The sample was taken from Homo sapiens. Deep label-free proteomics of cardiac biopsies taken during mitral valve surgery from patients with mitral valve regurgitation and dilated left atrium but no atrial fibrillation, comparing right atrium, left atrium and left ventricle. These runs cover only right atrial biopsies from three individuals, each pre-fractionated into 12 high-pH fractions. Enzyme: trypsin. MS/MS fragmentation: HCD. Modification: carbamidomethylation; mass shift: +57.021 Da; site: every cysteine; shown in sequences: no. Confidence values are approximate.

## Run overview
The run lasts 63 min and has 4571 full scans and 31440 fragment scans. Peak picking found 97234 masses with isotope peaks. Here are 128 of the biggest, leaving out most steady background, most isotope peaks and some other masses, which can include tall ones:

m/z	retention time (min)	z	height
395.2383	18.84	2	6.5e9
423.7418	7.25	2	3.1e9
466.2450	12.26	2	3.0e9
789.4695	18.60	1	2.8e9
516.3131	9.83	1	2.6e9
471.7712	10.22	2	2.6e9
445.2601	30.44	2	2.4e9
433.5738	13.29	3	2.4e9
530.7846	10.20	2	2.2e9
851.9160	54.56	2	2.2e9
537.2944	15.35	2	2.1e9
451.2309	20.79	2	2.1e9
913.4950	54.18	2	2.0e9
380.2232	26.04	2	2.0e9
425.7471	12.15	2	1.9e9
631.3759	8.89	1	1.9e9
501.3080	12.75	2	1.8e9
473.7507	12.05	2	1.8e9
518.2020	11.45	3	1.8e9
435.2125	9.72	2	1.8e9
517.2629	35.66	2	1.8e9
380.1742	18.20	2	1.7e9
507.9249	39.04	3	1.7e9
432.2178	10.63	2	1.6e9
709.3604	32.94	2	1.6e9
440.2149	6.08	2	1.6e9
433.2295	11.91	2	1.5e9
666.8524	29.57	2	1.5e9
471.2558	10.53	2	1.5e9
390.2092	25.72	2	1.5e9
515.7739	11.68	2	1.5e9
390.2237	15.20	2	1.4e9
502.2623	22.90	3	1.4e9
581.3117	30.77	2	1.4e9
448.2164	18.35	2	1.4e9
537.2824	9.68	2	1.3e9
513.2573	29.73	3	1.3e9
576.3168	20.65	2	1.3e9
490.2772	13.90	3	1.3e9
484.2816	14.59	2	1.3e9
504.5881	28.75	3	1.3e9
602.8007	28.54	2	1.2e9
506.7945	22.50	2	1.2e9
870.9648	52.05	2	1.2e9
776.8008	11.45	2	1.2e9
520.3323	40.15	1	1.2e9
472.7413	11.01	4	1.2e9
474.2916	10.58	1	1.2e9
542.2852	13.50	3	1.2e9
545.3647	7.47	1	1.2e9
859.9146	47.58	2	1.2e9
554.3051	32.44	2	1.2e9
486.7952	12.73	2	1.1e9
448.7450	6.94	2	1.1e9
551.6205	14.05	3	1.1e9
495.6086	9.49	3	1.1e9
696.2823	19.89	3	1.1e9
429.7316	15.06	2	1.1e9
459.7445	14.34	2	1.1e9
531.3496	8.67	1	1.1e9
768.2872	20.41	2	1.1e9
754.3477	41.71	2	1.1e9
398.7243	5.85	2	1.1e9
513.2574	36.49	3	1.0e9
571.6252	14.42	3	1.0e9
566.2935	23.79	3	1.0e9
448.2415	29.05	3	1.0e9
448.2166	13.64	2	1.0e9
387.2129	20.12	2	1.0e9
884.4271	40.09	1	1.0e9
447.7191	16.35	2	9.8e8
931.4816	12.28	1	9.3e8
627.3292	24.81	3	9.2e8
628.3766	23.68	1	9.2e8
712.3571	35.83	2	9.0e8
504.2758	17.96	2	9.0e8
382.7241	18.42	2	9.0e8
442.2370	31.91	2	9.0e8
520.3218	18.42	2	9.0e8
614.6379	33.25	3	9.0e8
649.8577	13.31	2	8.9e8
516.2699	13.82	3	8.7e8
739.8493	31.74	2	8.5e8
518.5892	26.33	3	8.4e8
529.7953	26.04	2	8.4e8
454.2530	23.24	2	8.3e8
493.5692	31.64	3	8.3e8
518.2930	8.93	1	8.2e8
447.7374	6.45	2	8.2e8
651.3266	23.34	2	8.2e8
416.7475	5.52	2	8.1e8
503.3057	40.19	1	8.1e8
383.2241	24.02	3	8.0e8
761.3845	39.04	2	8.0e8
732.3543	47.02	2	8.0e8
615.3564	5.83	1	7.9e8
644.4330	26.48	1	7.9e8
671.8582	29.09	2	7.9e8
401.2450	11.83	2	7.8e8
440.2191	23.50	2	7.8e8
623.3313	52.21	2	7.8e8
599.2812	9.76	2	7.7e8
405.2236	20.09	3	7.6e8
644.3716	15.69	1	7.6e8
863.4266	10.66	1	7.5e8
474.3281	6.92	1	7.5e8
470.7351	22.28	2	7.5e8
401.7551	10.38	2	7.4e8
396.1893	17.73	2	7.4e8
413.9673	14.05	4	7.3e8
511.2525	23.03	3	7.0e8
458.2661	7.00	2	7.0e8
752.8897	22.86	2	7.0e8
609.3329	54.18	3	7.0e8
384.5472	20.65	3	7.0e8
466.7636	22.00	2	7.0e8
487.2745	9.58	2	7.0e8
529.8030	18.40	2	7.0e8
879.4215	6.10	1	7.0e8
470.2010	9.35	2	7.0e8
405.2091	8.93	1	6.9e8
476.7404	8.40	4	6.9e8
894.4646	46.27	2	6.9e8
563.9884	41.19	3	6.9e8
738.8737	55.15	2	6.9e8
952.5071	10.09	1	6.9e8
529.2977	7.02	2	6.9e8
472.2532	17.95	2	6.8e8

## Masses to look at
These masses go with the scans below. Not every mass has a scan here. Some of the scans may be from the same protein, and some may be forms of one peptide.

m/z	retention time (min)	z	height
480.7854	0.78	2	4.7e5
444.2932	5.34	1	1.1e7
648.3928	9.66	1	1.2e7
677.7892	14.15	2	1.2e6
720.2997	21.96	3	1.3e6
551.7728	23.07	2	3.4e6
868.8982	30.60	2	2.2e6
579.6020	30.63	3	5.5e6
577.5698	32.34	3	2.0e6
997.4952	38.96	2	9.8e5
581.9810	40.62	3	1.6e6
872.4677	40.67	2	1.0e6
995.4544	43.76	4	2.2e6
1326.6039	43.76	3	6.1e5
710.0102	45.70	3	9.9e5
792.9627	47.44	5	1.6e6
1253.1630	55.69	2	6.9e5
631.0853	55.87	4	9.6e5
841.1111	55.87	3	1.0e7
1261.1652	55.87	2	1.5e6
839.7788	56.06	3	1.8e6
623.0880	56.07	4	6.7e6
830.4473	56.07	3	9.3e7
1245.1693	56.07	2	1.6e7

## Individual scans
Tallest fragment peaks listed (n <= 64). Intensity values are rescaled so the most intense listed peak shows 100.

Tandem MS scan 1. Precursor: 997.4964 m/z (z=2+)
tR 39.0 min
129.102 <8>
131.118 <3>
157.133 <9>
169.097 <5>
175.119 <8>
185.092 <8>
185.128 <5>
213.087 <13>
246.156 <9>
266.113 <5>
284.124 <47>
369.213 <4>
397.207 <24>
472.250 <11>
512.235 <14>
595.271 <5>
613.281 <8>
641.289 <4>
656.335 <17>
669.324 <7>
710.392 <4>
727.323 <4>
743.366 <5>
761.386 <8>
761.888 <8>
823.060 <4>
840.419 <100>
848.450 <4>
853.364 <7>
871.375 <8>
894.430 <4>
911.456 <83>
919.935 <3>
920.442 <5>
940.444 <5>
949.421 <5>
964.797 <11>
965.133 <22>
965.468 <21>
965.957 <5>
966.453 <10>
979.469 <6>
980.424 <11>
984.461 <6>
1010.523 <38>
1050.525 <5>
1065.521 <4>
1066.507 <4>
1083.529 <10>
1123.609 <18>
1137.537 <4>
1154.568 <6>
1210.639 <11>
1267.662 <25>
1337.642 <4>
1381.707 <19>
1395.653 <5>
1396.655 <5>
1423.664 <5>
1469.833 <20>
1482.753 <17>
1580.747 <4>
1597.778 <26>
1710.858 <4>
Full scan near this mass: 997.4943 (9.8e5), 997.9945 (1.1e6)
Ion assignments:
m/z 157.133: AL-CO internal
m/z 169.097: PA internal
m/z 175.119: y1
m/z 185.092: a2
m/z 185.128: AL internal
m/z 213.087: b2
m/z 246.156: y2
m/z 266.113: b3-H2O
m/z 284.124: b3
m/z 369.213: a4
m/z 397.207: b4
m/z 472.250: y4
m/z 512.235: b5
m/z 595.271: b6-H2O
m/z 613.281: b6
m/z 656.335: y6
m/z 727.323: b7
m/z 743.366: y7
m/z 840.419: y8
m/z 853.364: b9-H2O
m/z 871.375: b9
m/z 894.430: y9-NH3
m/z 911.456: y9
m/z 966.453: b10-H2O
m/z 984.461: b10
m/z 1010.523: y10
m/z 1065.521: b11-H2O
m/z 1066.507: b11-NH3
m/z 1083.529: b11
m/z 1123.609: y11
m/z 1137.537: b12-NH3
m/z 1154.568: b12
m/z 1210.639: y12
m/z 1267.662: y13
m/z 1381.707: y14
m/z 1482.753: y15
m/z 1580.747: y16-NH3
m/z 1597.778: y16
m/z 1710.858: y17
ID: DPALDTNGSLVAPSPSPEAR, 99%
From: LIM domain-binding protein 3 (LDB3, O75112)

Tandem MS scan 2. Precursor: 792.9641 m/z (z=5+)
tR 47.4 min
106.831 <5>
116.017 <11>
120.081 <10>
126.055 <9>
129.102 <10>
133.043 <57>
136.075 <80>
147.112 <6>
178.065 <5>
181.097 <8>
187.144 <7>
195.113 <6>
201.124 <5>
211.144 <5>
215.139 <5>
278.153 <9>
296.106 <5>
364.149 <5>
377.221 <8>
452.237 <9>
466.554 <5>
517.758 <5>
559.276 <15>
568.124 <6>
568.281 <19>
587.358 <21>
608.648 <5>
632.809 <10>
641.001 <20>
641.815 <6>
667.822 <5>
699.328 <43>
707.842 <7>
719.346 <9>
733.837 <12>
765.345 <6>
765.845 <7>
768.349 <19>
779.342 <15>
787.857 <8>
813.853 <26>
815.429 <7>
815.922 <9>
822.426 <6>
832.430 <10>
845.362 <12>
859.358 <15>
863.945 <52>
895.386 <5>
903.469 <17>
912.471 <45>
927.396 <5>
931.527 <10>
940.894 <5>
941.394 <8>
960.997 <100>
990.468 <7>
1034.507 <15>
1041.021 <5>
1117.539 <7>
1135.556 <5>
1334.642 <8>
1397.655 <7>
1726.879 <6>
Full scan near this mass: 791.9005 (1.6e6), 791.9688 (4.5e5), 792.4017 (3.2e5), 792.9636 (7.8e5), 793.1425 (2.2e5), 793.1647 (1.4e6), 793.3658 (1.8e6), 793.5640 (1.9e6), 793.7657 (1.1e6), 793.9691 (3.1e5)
Ion assignments:
m/z 120.081: imm(F)
m/z 129.102: y1-H2O
m/z 133.043: imm(C(cam))
m/z 136.075: imm(Y)
m/z 147.112: y1
m/z 187.144: a2
m/z 195.113: PP internal
m/z 201.124: IS internal
m/z 211.144: PI internal
m/z 215.139: b2
m/z 278.153: y2
m/z 364.149: TFD internal
m/z 377.221: y3
m/z 452.237: b8++
m/z 466.554: b12+++
m/z 517.758: b9++
m/z 559.276: b10-H2O++
m/z 568.281: b10++
m/z 587.358: y5
m/z 608.648: y16+++
m/z 632.809: b11-H2O++
m/z 641.001: y17+++
m/z 641.815: b11++
m/z 699.328: b12++
m/z 719.346: b6
m/z 779.342: b13++
m/z 832.430: b7
m/z 859.358: b14++
m/z 863.945: y15++
m/z 903.469: b8
m/z 912.471: y16++
m/z 931.527: y8
m/z 940.894: b15++
m/z 941.394: b15++ isotope
m/z 960.997: y17++
m/z 1034.507: b9
m/z 1041.021: y18++
m/z 1117.539: b10-H2O
m/z 1135.556: b10
m/z 1397.655: b12
m/z 1726.879: y15
ID: TLTHEHLAMTFDCCYCPPPPCQEAISKEPIVMK, 99%
From: N-acetyltaurine hydrolase (PTER, Q96BW5)

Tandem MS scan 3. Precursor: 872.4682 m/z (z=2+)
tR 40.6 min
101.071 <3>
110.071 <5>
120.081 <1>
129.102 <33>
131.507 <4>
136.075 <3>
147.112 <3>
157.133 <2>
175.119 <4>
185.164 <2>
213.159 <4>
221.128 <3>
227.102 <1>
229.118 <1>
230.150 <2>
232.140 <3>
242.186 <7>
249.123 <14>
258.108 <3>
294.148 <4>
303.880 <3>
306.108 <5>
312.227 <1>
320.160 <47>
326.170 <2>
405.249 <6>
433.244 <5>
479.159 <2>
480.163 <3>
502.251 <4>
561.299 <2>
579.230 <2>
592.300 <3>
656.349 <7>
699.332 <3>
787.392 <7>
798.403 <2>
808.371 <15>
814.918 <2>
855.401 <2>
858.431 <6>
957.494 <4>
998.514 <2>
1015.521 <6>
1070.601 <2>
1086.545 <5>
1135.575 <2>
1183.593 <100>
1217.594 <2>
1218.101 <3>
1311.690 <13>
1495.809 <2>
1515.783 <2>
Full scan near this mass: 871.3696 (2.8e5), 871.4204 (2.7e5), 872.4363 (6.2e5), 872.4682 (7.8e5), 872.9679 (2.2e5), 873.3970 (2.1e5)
Ion assignments:
m/z 120.081: imm(F)
m/z 175.119: y1
m/z 221.128: a2
m/z 227.102: PE internal
m/z 229.118: EV internal
m/z 232.140: y2
m/z 242.186: IK internal
m/z 249.123: b2
m/z 320.160: b3
m/z 326.170: PEV internal
m/z 405.249: a4
m/z 433.244: b4
m/z 561.299: y5
m/z 592.300: y11++
m/z 656.349: y12++
m/z 787.392: y7
m/z 858.431: y8
m/z 957.494: y9
m/z 1086.545: y10
m/z 1183.593: y11
m/z 1311.690: y12
m/z 1495.809: y14
ID: TFAIKPEVAPELSEGR, 99%
From: F-box only protein 40 (FBXO40, Q9UH90)

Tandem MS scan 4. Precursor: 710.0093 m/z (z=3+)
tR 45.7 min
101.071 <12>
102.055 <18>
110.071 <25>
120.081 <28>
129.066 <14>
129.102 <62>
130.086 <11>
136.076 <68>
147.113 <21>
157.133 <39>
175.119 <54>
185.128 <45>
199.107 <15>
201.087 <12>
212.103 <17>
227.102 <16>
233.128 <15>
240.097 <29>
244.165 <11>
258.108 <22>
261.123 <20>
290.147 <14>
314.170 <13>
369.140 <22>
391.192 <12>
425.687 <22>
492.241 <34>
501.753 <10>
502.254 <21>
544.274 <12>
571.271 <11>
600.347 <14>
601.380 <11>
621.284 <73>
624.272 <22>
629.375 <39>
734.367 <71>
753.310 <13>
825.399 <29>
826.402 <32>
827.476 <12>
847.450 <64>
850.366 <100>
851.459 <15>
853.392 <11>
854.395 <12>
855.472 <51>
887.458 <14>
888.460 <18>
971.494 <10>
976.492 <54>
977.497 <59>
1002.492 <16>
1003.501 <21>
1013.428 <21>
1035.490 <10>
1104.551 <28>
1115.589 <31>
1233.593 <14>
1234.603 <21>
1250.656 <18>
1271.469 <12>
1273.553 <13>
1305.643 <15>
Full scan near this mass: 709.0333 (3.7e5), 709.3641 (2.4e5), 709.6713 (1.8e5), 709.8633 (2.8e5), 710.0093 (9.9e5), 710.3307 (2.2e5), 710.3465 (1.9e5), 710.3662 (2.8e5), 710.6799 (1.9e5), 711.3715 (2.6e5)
Ion assignments:
m/z 102.055: imm(E)
m/z 136.076: imm(Y)
m/z 175.119: y1
m/z 290.147: y2
m/z 425.687: y7++
m/z 601.380: a5
m/z 624.272: y5
m/z 629.375: b5
m/z 753.310: y6
m/z 827.476: a7
m/z 850.366: y7
m/z 855.472: b7
m/z 1013.428: y8
m/z 1115.589: b9
m/z 1273.553: y10
ID: RLPYVPEPYYPESGW[+3.9949]DR, 85%
From: Complex I assembly factor TIMMDC1, mitochondrial (TIMMDC1, Q9NPL8)

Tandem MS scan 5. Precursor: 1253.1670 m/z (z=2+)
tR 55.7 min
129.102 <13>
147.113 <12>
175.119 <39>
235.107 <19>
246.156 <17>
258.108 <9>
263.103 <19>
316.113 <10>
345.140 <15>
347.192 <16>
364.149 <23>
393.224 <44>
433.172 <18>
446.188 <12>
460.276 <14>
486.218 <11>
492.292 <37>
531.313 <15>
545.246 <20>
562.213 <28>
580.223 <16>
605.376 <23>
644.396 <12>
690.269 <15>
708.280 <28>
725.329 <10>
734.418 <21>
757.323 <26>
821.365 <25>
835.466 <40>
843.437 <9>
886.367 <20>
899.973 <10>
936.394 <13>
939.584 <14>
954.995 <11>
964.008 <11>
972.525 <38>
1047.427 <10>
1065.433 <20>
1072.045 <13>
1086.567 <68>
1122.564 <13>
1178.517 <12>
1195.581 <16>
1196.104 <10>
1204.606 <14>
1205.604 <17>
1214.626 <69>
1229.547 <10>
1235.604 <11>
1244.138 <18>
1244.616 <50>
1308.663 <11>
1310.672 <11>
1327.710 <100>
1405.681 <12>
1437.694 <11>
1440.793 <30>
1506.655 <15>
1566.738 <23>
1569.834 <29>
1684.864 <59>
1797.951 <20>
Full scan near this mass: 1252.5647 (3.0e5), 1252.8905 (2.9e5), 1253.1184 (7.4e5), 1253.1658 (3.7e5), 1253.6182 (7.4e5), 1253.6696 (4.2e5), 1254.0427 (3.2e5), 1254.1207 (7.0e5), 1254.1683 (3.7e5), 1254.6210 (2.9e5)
Ion assignments:
m/z 129.102: y1-H2O
m/z 147.113: y1
m/z 347.192: y3
m/z 460.276: y4
m/z 531.313: y5
m/z 545.246: b4
m/z 644.396: y6
m/z 757.323: b6
m/z 886.367: b7
m/z 939.584: y9
m/z 972.525: y18-NH3++
m/z 1195.581: b10
m/z 1308.663: b11
m/z 1437.694: b12
m/z 1566.738: b13
ID: AW[+15.9949]RDPDEPVLLEEPVVLALAEK, 70%
From: Aldo-keto reductase family 1 member A1 (AKR1A1, P14550), if the peptide is right

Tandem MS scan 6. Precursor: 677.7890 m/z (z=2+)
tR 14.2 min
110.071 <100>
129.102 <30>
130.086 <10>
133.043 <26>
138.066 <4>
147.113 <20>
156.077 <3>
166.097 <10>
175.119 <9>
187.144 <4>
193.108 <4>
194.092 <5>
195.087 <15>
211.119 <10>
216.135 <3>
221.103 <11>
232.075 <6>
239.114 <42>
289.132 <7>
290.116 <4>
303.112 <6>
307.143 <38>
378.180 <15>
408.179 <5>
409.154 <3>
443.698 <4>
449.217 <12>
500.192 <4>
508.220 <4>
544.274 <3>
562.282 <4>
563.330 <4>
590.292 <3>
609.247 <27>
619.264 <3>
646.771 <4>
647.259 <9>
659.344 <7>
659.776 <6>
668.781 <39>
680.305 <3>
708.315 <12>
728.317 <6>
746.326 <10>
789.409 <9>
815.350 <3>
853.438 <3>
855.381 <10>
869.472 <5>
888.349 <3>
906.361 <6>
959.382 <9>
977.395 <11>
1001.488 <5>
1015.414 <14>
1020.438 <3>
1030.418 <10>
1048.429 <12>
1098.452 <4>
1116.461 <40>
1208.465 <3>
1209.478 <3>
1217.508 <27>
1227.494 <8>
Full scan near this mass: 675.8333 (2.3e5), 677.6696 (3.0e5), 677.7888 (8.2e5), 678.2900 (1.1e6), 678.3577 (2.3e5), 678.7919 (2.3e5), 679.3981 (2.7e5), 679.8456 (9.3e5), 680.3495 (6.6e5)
Ion assignments:
m/z 110.071: imm(H)
m/z 129.102: y1-H2O
m/z 130.086: y1-NH3
m/z 133.043: imm(C(cam))
m/z 147.113: y1
m/z 211.119: a2
m/z 221.103: b2-H2O
m/z 232.075: CA internal
m/z 239.114: b2
m/z 289.132: y2-H2O
m/z 290.116: y2-NH3
m/z 303.112: CAA internal
m/z 307.143: y2
m/z 378.180: y3
m/z 409.154: TCF internal
m/z 449.217: y4
m/z 500.192: b4
m/z 508.220: TCFV internal
m/z 609.247: y5
m/z 619.264: a5
m/z 647.259: b5
m/z 668.781: p-H2O++
m/z 708.315: y6
m/z 728.317: b6-H2O
m/z 746.326: b6
m/z 855.381: y7
m/z 888.349: b7-H2O
m/z 906.361: b7
m/z 959.382: b8-H2O
m/z 977.395: b8
m/z 1015.414: y8
m/z 1020.438: a9
m/z 1030.418: b9-H2O
m/z 1048.429: b9
m/z 1098.452: y9-H2O
m/z 1116.461: y9
m/z 1208.465: b10
m/z 1209.478: b10 isotope
m/z 1217.508: y10
ID: HTTCFVCAACK, 99%
From: LIM domain-binding protein 3 (LDB3, O75112)

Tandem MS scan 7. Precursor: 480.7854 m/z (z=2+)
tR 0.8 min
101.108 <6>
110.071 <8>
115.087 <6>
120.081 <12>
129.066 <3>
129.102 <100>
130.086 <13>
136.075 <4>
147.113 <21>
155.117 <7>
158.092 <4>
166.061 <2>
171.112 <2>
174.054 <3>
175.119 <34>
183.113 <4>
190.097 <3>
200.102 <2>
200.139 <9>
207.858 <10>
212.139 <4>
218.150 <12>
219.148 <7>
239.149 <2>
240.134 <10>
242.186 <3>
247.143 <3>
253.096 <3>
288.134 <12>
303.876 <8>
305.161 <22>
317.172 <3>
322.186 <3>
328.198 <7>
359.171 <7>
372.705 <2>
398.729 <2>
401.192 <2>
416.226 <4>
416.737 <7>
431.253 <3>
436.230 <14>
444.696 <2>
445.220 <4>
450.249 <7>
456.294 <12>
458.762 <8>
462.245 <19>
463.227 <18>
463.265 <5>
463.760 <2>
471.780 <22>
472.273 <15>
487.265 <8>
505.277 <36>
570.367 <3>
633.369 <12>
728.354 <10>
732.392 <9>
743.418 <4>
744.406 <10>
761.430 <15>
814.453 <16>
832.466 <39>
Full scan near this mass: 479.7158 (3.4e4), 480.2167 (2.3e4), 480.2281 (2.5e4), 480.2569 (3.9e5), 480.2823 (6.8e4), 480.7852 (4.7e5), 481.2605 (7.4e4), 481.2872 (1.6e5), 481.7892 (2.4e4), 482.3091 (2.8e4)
Ion assignments:
m/z 101.108: a1
m/z 129.102: y1-H2O
m/z 130.086: y1-NH3
m/z 147.113: y1
m/z 183.113: b2-NH3
m/z 200.139: b2
m/z 218.150: y2
m/z 328.198: b3
m/z 359.171: PW[+3.9949]A internal
m/z 372.705: y6-NH3++
m/z 398.729: b7-H2O++
m/z 416.226: KPW[+3.9949] internal
m/z 416.737: y7++
m/z 456.294: b4
m/z 471.780: p-H2O++
m/z 472.273: p-NH3++
m/z 487.265: y4-H2O
m/z 505.277: y4
m/z 633.369: y5
m/z 743.418: b6
m/z 744.406: y6-NH3
m/z 761.430: y6
m/z 814.453: b7
m/z 832.466: y7
ID: KAQKPW[+3.9949]AK, 90%
From: Protein kinase C and casein kinase substrate in neurons protein 2 (PACSIN2, Q9UNF0) (or a close relative)

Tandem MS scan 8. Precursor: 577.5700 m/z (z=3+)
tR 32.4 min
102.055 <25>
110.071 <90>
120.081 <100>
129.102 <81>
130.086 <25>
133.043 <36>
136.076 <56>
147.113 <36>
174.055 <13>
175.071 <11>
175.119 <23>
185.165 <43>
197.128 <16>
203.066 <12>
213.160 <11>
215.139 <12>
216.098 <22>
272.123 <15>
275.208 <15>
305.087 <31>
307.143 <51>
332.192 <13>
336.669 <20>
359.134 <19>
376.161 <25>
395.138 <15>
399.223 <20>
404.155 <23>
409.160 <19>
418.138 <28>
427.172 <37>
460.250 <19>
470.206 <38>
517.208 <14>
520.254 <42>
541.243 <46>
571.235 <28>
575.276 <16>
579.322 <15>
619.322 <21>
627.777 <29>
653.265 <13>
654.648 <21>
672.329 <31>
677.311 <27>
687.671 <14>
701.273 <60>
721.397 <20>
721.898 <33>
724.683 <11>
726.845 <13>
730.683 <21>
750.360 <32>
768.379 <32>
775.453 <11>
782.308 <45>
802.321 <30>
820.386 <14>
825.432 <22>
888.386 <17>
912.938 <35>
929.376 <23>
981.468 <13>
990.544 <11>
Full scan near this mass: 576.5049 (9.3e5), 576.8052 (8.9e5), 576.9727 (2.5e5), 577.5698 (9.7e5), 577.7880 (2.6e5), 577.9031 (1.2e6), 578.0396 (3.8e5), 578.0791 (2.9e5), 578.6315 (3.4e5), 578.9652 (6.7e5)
Ion assignments:
m/z 102.055: imm(E)
m/z 110.071: imm(H)
m/z 120.081: imm(F)
m/z 129.102: y1-H2O
m/z 130.086: y1-NH3
m/z 133.043: imm(C(cam))
m/z 136.076: imm(Y)
m/z 147.113: y1
m/z 307.143: y2
m/z 395.138: CAY internal
m/z 409.160: b3-H2O
m/z 427.172: b3
m/z 470.206: y3
m/z 541.243: y4
m/z 653.265: b5
m/z 701.273: y5
m/z 782.308: b6
m/z 802.321: y6
m/z 929.376: b7
ID: SW[+15.9949]HPEEFTCAYCK, 70%
From: LIM domain-binding protein 3 (LDB3, O75112), if the peptide is right

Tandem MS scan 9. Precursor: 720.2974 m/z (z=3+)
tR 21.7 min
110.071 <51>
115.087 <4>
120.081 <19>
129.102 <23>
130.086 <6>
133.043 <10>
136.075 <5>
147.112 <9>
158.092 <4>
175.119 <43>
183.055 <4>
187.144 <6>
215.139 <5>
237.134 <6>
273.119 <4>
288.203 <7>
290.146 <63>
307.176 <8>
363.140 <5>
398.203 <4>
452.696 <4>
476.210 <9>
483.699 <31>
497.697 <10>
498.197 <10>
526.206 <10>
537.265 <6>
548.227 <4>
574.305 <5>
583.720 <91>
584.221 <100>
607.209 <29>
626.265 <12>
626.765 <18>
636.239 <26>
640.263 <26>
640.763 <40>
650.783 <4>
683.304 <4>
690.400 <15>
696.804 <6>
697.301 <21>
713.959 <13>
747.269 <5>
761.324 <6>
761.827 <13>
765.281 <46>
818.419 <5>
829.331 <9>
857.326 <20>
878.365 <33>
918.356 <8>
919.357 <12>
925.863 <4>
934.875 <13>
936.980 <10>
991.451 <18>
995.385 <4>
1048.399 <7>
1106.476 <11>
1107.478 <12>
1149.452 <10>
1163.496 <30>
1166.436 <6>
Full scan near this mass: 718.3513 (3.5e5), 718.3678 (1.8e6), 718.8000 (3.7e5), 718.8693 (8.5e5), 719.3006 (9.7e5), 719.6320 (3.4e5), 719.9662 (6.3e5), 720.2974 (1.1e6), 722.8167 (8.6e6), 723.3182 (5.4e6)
Ion assignments: no ion series assigned
ID: no reliable match

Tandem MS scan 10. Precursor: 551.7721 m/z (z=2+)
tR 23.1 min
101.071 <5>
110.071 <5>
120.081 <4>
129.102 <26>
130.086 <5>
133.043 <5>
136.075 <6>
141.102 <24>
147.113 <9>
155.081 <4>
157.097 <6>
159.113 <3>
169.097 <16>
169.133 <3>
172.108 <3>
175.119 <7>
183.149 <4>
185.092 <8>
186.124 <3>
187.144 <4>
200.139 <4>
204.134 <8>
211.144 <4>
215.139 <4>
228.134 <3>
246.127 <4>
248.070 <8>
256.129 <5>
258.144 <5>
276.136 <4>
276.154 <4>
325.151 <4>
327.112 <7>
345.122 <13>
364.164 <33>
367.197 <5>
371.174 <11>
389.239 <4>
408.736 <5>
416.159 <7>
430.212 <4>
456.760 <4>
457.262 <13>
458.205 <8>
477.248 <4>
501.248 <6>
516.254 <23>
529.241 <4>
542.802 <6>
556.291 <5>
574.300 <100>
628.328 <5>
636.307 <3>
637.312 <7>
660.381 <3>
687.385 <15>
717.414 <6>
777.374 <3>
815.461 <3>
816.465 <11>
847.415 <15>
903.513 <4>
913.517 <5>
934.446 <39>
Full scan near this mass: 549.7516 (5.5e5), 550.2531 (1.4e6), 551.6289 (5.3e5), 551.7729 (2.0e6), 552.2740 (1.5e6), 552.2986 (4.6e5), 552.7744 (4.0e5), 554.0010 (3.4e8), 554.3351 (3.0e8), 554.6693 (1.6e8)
Ion assignments:
m/z 129.102: y1-H2O
m/z 130.086: y1-NH3
m/z 133.043: imm(C(cam))
m/z 141.102: a2
m/z 147.113: y1
m/z 157.097: PS-CO internal
m/z 169.097: b2
m/z 183.149: IP-CO internal
m/z 185.092: PS internal
m/z 186.124: y2-H2O
m/z 204.134: y2
m/z 211.144: IP internal
m/z 228.134: a3
m/z 248.070: SC internal
m/z 256.129: b3
m/z 327.112: PSC-H2O internal
m/z 345.122: PSC internal
m/z 364.164: y3
m/z 371.174: CIP internal
m/z 416.159: b4
m/z 458.205: PSCI internal
m/z 477.248: y4
m/z 501.248: a5
m/z 516.254: y9++
m/z 529.241: b5
m/z 574.300: y5
m/z 687.385: y6
m/z 847.415: y7
m/z 934.446: y8
ID: APSCIPICGK, 99%
From: Inactive serine protease PAMR1 (PAMR1, Q6UXH9)

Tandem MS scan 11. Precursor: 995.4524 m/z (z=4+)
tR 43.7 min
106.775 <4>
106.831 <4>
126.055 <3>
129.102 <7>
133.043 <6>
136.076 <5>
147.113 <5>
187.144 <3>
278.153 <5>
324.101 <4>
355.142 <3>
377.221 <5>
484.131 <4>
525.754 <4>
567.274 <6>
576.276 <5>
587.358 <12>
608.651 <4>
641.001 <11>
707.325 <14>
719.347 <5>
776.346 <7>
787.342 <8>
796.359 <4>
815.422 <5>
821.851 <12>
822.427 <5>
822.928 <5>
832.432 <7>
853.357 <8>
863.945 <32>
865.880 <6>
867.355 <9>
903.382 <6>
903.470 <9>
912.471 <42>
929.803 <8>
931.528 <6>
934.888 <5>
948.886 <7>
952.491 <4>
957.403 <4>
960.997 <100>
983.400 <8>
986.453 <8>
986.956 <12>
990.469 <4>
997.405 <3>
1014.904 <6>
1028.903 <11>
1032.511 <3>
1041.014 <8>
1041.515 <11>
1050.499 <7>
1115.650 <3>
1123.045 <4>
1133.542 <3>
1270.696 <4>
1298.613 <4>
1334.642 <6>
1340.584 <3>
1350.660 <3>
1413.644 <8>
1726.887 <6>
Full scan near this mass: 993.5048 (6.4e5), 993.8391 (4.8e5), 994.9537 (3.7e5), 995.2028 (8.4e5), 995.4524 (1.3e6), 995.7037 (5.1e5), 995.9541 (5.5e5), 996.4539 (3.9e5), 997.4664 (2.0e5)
Ion assignments:
m/z 129.102: y1-H2O
m/z 133.043: imm(C(cam))
m/z 136.076: imm(Y)
m/z 147.113: y1
m/z 187.144: a2
m/z 278.153: y2
m/z 324.101: CY internal
m/z 355.142: CPP internal
m/z 377.221: y3
m/z 484.131: CCY internal
m/z 525.754: b9++
m/z 567.274: b10-H2O++
m/z 576.276: b10++
m/z 587.358: y5
m/z 608.651: y16+++
m/z 641.001: y17+++
m/z 707.325: b12++
m/z 719.347: b6
m/z 787.342: b13++
m/z 815.422: y14++
m/z 832.432: b7
m/z 863.945: y15++
m/z 867.355: b14++
m/z 903.470: b8
m/z 912.471: y16++
m/z 931.528: y8
m/z 948.886: b15++
m/z 952.491: y17-NH3++
m/z 960.997: y17++
m/z 1028.903: b16++
m/z 1041.014: y18++
m/z 1041.515: y18++ isotope
m/z 1050.499: b9
m/z 1115.650: y10
m/z 1133.542: b10-H2O
m/z 1298.613: b11
m/z 1413.644: b12
m/z 1726.887: y15
ID: TLTHEHLAM[+15.9949]TFDCCYCPPPPCQEAISKEPIVMK isolated at M+2, 99%
From: N-acetyltaurine hydrolase (PTER, Q96BW5)

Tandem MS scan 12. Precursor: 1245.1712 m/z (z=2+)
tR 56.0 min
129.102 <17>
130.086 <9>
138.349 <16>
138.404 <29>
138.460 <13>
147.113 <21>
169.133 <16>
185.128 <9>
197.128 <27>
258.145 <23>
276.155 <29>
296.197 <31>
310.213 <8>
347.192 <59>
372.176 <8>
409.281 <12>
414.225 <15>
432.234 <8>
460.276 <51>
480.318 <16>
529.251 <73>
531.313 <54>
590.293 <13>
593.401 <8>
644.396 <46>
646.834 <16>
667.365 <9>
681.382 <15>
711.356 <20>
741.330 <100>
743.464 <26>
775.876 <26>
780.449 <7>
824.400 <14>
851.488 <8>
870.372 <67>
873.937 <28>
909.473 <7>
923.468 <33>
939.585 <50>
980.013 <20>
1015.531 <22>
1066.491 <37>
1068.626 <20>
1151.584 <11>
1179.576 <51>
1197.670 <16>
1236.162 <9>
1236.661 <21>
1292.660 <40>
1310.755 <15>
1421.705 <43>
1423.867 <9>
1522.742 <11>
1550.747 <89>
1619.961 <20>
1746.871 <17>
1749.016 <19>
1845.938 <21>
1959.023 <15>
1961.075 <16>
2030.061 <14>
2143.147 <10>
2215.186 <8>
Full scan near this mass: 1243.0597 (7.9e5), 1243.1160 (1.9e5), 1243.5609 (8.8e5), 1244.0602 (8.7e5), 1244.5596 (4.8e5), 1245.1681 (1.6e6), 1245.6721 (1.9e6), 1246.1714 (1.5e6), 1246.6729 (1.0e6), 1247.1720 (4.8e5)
Ion assignments:
m/z 129.102: y1-H2O
m/z 130.086: y1-NH3
m/z 147.113: y1
m/z 169.133: PV-CO internal
m/z 185.128: LA internal
m/z 197.128: PV internal
m/z 258.145: y2-H2O
m/z 276.155: y2
m/z 296.197: PVV internal
m/z 310.213: PVL internal
m/z 347.192: y3
m/z 372.176: LEE internal
m/z 409.281: PVVL internal
m/z 414.225: b3
m/z 460.276: y4
m/z 480.318: PVVLA internal
m/z 529.251: b4
m/z 531.313: y5
m/z 593.401: PVVLAL internal
m/z 644.396: y6
m/z 646.834: b11++
m/z 681.382: PVLLEE internal
m/z 711.356: b12++
m/z 741.330: b6
m/z 743.464: y7
m/z 775.876: b13++
m/z 824.400: b14++
m/z 870.372: b7
m/z 873.937: b15++
m/z 923.468: b16++
m/z 939.585: y9
m/z 980.013: b17++
m/z 1015.531: b18++
m/z 1066.491: b9
m/z 1068.626: y10
m/z 1151.584: a10
m/z 1179.576: b10
m/z 1197.670: y11
m/z 1236.162: p-H2O++
m/z 1236.661: p-NH3++
m/z 1292.660: b11
m/z 1310.755: y12
m/z 1421.705: b12
m/z 1522.742: a13
m/z 1550.747: b13
m/z 1619.961: y15
m/z 1746.871: b15
m/z 1749.016: y16
m/z 1845.938: b16
m/z 1959.023: b17
m/z 1961.075: y18
m/z 2030.061: b18
m/z 2143.147: b19
m/z 2215.186: y20-NH3
ID: AWRDPDEPVLLEEPVVLALAEK, 99%
From: Aldo-keto reductase family 1 member A1 (AKR1A1, P14550)

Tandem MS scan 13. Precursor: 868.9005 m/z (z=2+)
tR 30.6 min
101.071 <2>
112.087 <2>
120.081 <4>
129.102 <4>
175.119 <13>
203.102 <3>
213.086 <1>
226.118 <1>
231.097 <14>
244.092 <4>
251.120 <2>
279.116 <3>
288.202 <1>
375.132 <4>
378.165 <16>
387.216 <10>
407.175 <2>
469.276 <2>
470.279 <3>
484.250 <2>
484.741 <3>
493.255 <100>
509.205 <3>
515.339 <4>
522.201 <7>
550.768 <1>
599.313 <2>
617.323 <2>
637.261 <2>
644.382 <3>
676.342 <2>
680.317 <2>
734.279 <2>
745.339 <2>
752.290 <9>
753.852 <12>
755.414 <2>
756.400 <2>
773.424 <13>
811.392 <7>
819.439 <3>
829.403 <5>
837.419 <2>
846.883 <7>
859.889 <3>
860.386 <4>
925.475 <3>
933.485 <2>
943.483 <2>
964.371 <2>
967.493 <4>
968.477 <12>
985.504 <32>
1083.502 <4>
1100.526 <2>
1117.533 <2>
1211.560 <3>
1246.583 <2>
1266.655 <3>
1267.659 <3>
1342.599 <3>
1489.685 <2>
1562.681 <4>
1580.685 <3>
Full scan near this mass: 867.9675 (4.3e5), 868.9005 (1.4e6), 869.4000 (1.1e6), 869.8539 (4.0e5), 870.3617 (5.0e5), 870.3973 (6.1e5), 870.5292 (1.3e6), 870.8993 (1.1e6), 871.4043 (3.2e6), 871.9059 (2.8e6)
Ion assignments:
m/z 101.071: imm(Q)
m/z 112.087: imm(R-NH3)
m/z 120.081: imm(F)
m/z 175.119: y1
m/z 203.102: a2
m/z 213.086: b2-H2O
m/z 231.097: b2
m/z 244.092: QD internal
m/z 251.120: FM-CO internal
m/z 279.116: FM internal
m/z 375.132: MQD internal
m/z 378.165: b3
m/z 407.175: FMQ internal
m/z 484.250: y8-H2O++
m/z 484.741: y8-NH3++
m/z 493.255: y8++
m/z 509.205: b4
m/z 515.339: y4
m/z 522.201: FMQD internal
m/z 550.768: y9++
m/z 637.261: b5
m/z 644.382: y5
m/z 680.317: y11++
m/z 734.279: b6-H2O
m/z 745.339: y12-NH3++
m/z 752.290: b6
m/z 753.852: y12++
m/z 755.414: y6-H2O
m/z 756.400: y6-NH3
m/z 773.424: y6
m/z 859.889: p-H2O++
m/z 860.386: p-NH3++
m/z 964.371: b8
m/z 967.493: y8-H2O
m/z 968.477: y8-NH3
m/z 985.504: y8
m/z 1083.502: y9-NH3
m/z 1100.526: y9
m/z 1211.560: y10-NH3
m/z 1342.599: y11-NH3
m/z 1562.681: b13
ID: TEFMQDPDEEALRR, 99%
From: LIM domain-binding protein 3 (LDB3, O75112)

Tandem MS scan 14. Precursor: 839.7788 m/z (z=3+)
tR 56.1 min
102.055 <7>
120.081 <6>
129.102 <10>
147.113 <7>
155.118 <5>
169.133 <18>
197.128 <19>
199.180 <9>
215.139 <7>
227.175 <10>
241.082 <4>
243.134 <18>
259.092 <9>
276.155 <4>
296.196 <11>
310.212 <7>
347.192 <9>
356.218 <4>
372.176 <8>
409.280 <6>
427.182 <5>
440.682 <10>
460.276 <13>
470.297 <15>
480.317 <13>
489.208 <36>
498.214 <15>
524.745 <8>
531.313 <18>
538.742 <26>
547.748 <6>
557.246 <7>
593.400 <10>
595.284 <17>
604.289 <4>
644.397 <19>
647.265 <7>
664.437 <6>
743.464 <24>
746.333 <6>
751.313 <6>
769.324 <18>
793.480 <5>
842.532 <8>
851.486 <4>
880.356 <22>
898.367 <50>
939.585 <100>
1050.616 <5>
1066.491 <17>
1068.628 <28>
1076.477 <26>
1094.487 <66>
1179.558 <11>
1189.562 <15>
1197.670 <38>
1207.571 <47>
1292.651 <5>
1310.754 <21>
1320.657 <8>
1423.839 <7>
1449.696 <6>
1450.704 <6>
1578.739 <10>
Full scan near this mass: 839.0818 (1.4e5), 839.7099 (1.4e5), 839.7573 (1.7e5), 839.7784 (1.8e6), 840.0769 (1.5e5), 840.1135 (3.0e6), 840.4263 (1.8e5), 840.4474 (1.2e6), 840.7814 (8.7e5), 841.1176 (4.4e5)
Compared with scan 12, this peptide measures about 27.99 Da heavier. Shared peaks include scan 12's y4, y5, y6, y7, y9, y10, y11 and y12. Moved by the same mass: that scan's b4 to 557.246, b6 to 769.324, b7 to 898.367, b9 to 1094.487, b10 to 1207.571.
Ion assignments:
m/z 102.055: imm(E)
m/z 129.102: y1-H2O
m/z 147.113: y1
m/z 169.133: PV-CO internal
m/z 197.128: PV internal
m/z 199.180: LL-CO internal
m/z 215.139: LE-CO internal
m/z 227.175: LL internal
m/z 241.082: EE-H2O internal
m/z 243.134: LE internal
m/z 259.092: EE internal
m/z 276.155: y2
m/z 296.196: PVV internal
m/z 310.212: PVL internal
m/z 347.192: y3
m/z 356.218: LLE internal
m/z 372.176: LEE internal
m/z 409.280: PVVL internal
m/z 440.682: b7-H2O++
m/z 460.276: y4
m/z 470.297: y9++
m/z 480.317: PVVLA internal
m/z 489.208: b8-H2O++
m/z 498.214: b8++
m/z 531.313: y5
m/z 538.742: b9-H2O++
m/z 547.748: b9++
m/z 557.246: b4
m/z 593.400: PVVLAL internal
m/z 595.284: b10-H2O++
m/z 604.289: b10++
m/z 644.397: y6
m/z 743.464: y7
m/z 751.313: b6-H2O
m/z 769.324: b6
m/z 842.532: y8
m/z 880.356: b7-H2O
m/z 898.367: b7
m/z 939.585: y9
m/z 1050.616: y10-H2O
m/z 1066.491: a9
m/z 1068.628: y10
m/z 1076.477: b9-H2O
m/z 1094.487: b9
m/z 1189.562: b10-H2O
m/z 1197.670: y11
m/z 1207.571: b10
m/z 1310.754: y12
m/z 1320.657: b11
m/z 1423.839: y13
m/z 1449.696: b12
m/z 1450.704: b12 isotope
m/z 1578.739: b13
ID: [+27.9949]-AWRDPDEPVLLEEPVVLALAEK, 80%
From: Aldo-keto reductase family 1 member A1 (AKR1A1, P14550), if the peptide is right

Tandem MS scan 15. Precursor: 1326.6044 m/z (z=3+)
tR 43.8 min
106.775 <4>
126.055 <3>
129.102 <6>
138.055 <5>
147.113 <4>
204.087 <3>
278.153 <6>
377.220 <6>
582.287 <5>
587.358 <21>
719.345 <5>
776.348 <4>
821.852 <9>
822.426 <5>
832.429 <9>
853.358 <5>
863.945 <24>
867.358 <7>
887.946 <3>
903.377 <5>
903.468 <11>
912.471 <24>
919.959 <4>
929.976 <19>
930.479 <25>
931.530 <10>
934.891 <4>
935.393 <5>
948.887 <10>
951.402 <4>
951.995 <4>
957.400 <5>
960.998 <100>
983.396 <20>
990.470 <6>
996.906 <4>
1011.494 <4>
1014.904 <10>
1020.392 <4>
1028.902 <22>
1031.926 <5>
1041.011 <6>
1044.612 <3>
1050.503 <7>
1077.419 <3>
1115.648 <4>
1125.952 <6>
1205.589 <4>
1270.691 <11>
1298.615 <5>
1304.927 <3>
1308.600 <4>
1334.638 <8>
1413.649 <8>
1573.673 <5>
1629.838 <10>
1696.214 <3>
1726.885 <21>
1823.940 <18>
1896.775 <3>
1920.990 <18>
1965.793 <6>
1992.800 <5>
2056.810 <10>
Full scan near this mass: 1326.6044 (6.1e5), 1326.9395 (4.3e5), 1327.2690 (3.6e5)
Ion assignments:
m/z 129.102: y1-H2O
m/z 147.113: y1
m/z 278.153: y2
m/z 377.220: y3
m/z 582.287: b5
m/z 587.358: y5
m/z 719.345: b6
m/z 832.429: b7
m/z 863.945: y15++
m/z 867.358: b14++
m/z 903.468: b8
m/z 912.471: y16++
m/z 931.530: y8
m/z 948.887: b15++
m/z 951.995: y17-H2O++
m/z 960.998: y17++
m/z 1028.902: b16++
m/z 1041.011: y18++
m/z 1044.612: y9
m/z 1050.503: b9
m/z 1115.648: y10
m/z 1125.952: b18++
m/z 1298.615: b11
m/z 1304.927: p-CH4SO+++
m/z 1413.649: b12
m/z 1573.673: b13
m/z 1629.838: y14
m/z 1726.885: y15
m/z 1823.940: y16
m/z 1896.775: b15
m/z 1920.990: y17
m/z 1992.800: b16-CH4SO
m/z 2056.810: b16
ID: TLTHEHLAM[+15.9949]TFDCCYCPPPPCQEAISKEPIVMK isolated at M+1, 99%
From: N-acetyltaurine hydrolase (PTER, Q96BW5)

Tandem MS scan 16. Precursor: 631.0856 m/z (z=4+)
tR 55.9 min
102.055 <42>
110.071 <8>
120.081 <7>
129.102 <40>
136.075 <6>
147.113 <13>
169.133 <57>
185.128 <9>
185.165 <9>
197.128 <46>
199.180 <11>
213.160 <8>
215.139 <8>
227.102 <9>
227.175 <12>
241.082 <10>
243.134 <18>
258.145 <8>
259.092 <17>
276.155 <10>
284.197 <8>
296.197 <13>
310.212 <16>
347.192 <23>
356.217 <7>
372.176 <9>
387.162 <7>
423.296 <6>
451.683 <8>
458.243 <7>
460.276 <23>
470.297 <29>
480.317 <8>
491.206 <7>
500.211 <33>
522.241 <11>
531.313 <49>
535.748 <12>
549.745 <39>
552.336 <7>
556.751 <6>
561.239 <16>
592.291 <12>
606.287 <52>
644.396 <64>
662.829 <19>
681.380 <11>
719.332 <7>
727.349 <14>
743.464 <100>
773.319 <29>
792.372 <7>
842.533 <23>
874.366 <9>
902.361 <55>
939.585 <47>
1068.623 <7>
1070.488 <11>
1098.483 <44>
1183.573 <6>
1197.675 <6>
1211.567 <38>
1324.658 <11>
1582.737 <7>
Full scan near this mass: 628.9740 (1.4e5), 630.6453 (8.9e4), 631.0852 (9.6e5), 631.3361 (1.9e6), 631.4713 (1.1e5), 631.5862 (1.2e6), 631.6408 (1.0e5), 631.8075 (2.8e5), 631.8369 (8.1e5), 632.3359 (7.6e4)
Compared with scan 12, the neutral mass is about 31.99 Da heavier. The peaks in common include that scan's y3, y4, y5, y6, y7, y9, y10 and y11. Shifted by that mass: scan 12's b4 to 561.239, b6 to 773.319, b7 to 902.361, b9 to 1098.483, b10 to 1211.567.
Ion assignments:
m/z 102.055: imm(E)
m/z 129.102: y1-H2O
m/z 147.113: y1
m/z 169.133: PV-CO internal
m/z 185.128: LA internal
m/z 185.165: VL-CO internal
m/z 197.128: PV internal
m/z 199.180: LL-CO internal
m/z 213.160: VL internal
m/z 215.139: LE-CO internal
m/z 227.102: EP internal
m/z 227.175: LL internal
m/z 241.082: EE-H2O internal
m/z 243.134: LE internal
m/z 258.145: y2-H2O
m/z 259.092: EE internal
m/z 276.155: y2
m/z 284.197: VLA internal
m/z 296.197: PVV internal
m/z 310.212: PVL internal
m/z 347.192: y3
m/z 356.217: LLE internal
m/z 372.176: LEE internal
m/z 387.162: b6++
m/z 423.296: PVLL internal
m/z 451.683: b7++
m/z 460.276: y4
m/z 470.297: y9++
m/z 480.317: PVVLA internal
m/z 491.206: b8-H2O++
m/z 500.211: b8++
m/z 531.313: y5
m/z 549.745: b9++
m/z 552.336: PVLLE internal
m/z 561.239: b4
m/z 606.287: b10++
m/z 644.396: y6
m/z 662.829: b11++
m/z 681.380: PVLLEE internal
m/z 727.349: b12++
m/z 743.464: y7
m/z 773.319: b6
m/z 842.533: y8
m/z 874.366: a7
m/z 902.361: b7
m/z 939.585: y9
m/z 1068.623: y10
m/z 1070.488: a9
m/z 1098.483: b9
m/z 1183.573: a10
m/z 1197.675: y11
m/z 1211.567: b10
m/z 1324.658: b11
m/z 1582.737: b13
ID: AW[+31.9898]RDPDEPVLLEEPVVLALAEK, 85%
From: Aldo-keto reductase family 1 member A1 (AKR1A1, P14550)

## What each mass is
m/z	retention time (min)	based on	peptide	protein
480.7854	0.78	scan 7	KAQKPW[+3.9949]AK	PACSIN2 (or a close relative)
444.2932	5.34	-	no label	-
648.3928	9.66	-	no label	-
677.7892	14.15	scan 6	HTTCFVCAACK	LDB3
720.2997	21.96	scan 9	no label	-
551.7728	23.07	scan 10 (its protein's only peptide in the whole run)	APSCIPICGK	PAMR1 (rests on one peptide)
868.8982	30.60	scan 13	TEFMQDPDEEALRR	LDB3
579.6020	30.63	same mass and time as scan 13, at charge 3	TEFMQDPDEEALRR	LDB3
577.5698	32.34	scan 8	SW[+15.9949]HPEEFTCAYCK (uncertain)	LDB3, if the peptide is right
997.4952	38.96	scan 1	DPALDTNGSLVAPSPSPEAR	LDB3
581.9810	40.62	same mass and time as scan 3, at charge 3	TFAIKPEVAPELSEGR	FBXO40
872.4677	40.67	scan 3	TFAIKPEVAPELSEGR	FBXO40
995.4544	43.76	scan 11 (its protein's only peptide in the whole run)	TLTHEHLAM[+15.9949]TFDCCYCPPPPCQEAISKEPIVMK isolated at M+2	PTER (rests on one peptide)
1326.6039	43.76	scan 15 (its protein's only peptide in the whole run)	TLTHEHLAM[+15.9949]TFDCCYCPPPPCQEAISKEPIVMK isolated at M+1	PTER (rests on one peptide)
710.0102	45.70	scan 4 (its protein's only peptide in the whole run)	RLPYVPEPYYPESGW[+3.9949]DR	TIMMDC1 (rests on one peptide)
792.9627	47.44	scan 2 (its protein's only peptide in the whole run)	TLTHEHLAMTFDCCYCPPPPCQEAISKEPIVMK	PTER (rests on one peptide)
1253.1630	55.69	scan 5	AW[+15.9949]RDPDEPVLLEEPVVLALAEK (uncertain)	AKR1A1, if the peptide is right
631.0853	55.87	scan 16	AW[+31.9898]RDPDEPVLLEEPVVLALAEK	AKR1A1
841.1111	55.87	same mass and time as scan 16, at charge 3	AW[+31.9898]RDPDEPVLLEEPVVLALAEK	AKR1A1
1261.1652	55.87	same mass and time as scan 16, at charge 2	AW[+31.9898]RDPDEPVLLEEPVVLALAEK	AKR1A1
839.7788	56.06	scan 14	[+27.9949]-AWRDPDEPVLLEEPVVLALAEK (uncertain)	AKR1A1, if the peptide is right
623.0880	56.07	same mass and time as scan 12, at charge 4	AWRDPDEPVLLEEPVVLALAEK	AKR1A1
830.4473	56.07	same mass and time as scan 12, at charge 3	AWRDPDEPVLLEEPVVLALAEK	AKR1A1
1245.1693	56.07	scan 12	AWRDPDEPVLLEEPVVLALAEK	AKR1A1

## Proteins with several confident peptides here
- Scans 1, 6 and 13: 3 peptides of LIM domain-binding protein 3 (LDB3, O75112). These scans cover residues 108-127, 284-297 and 630-640 of its 727 residues. Scan 8 may belong here too.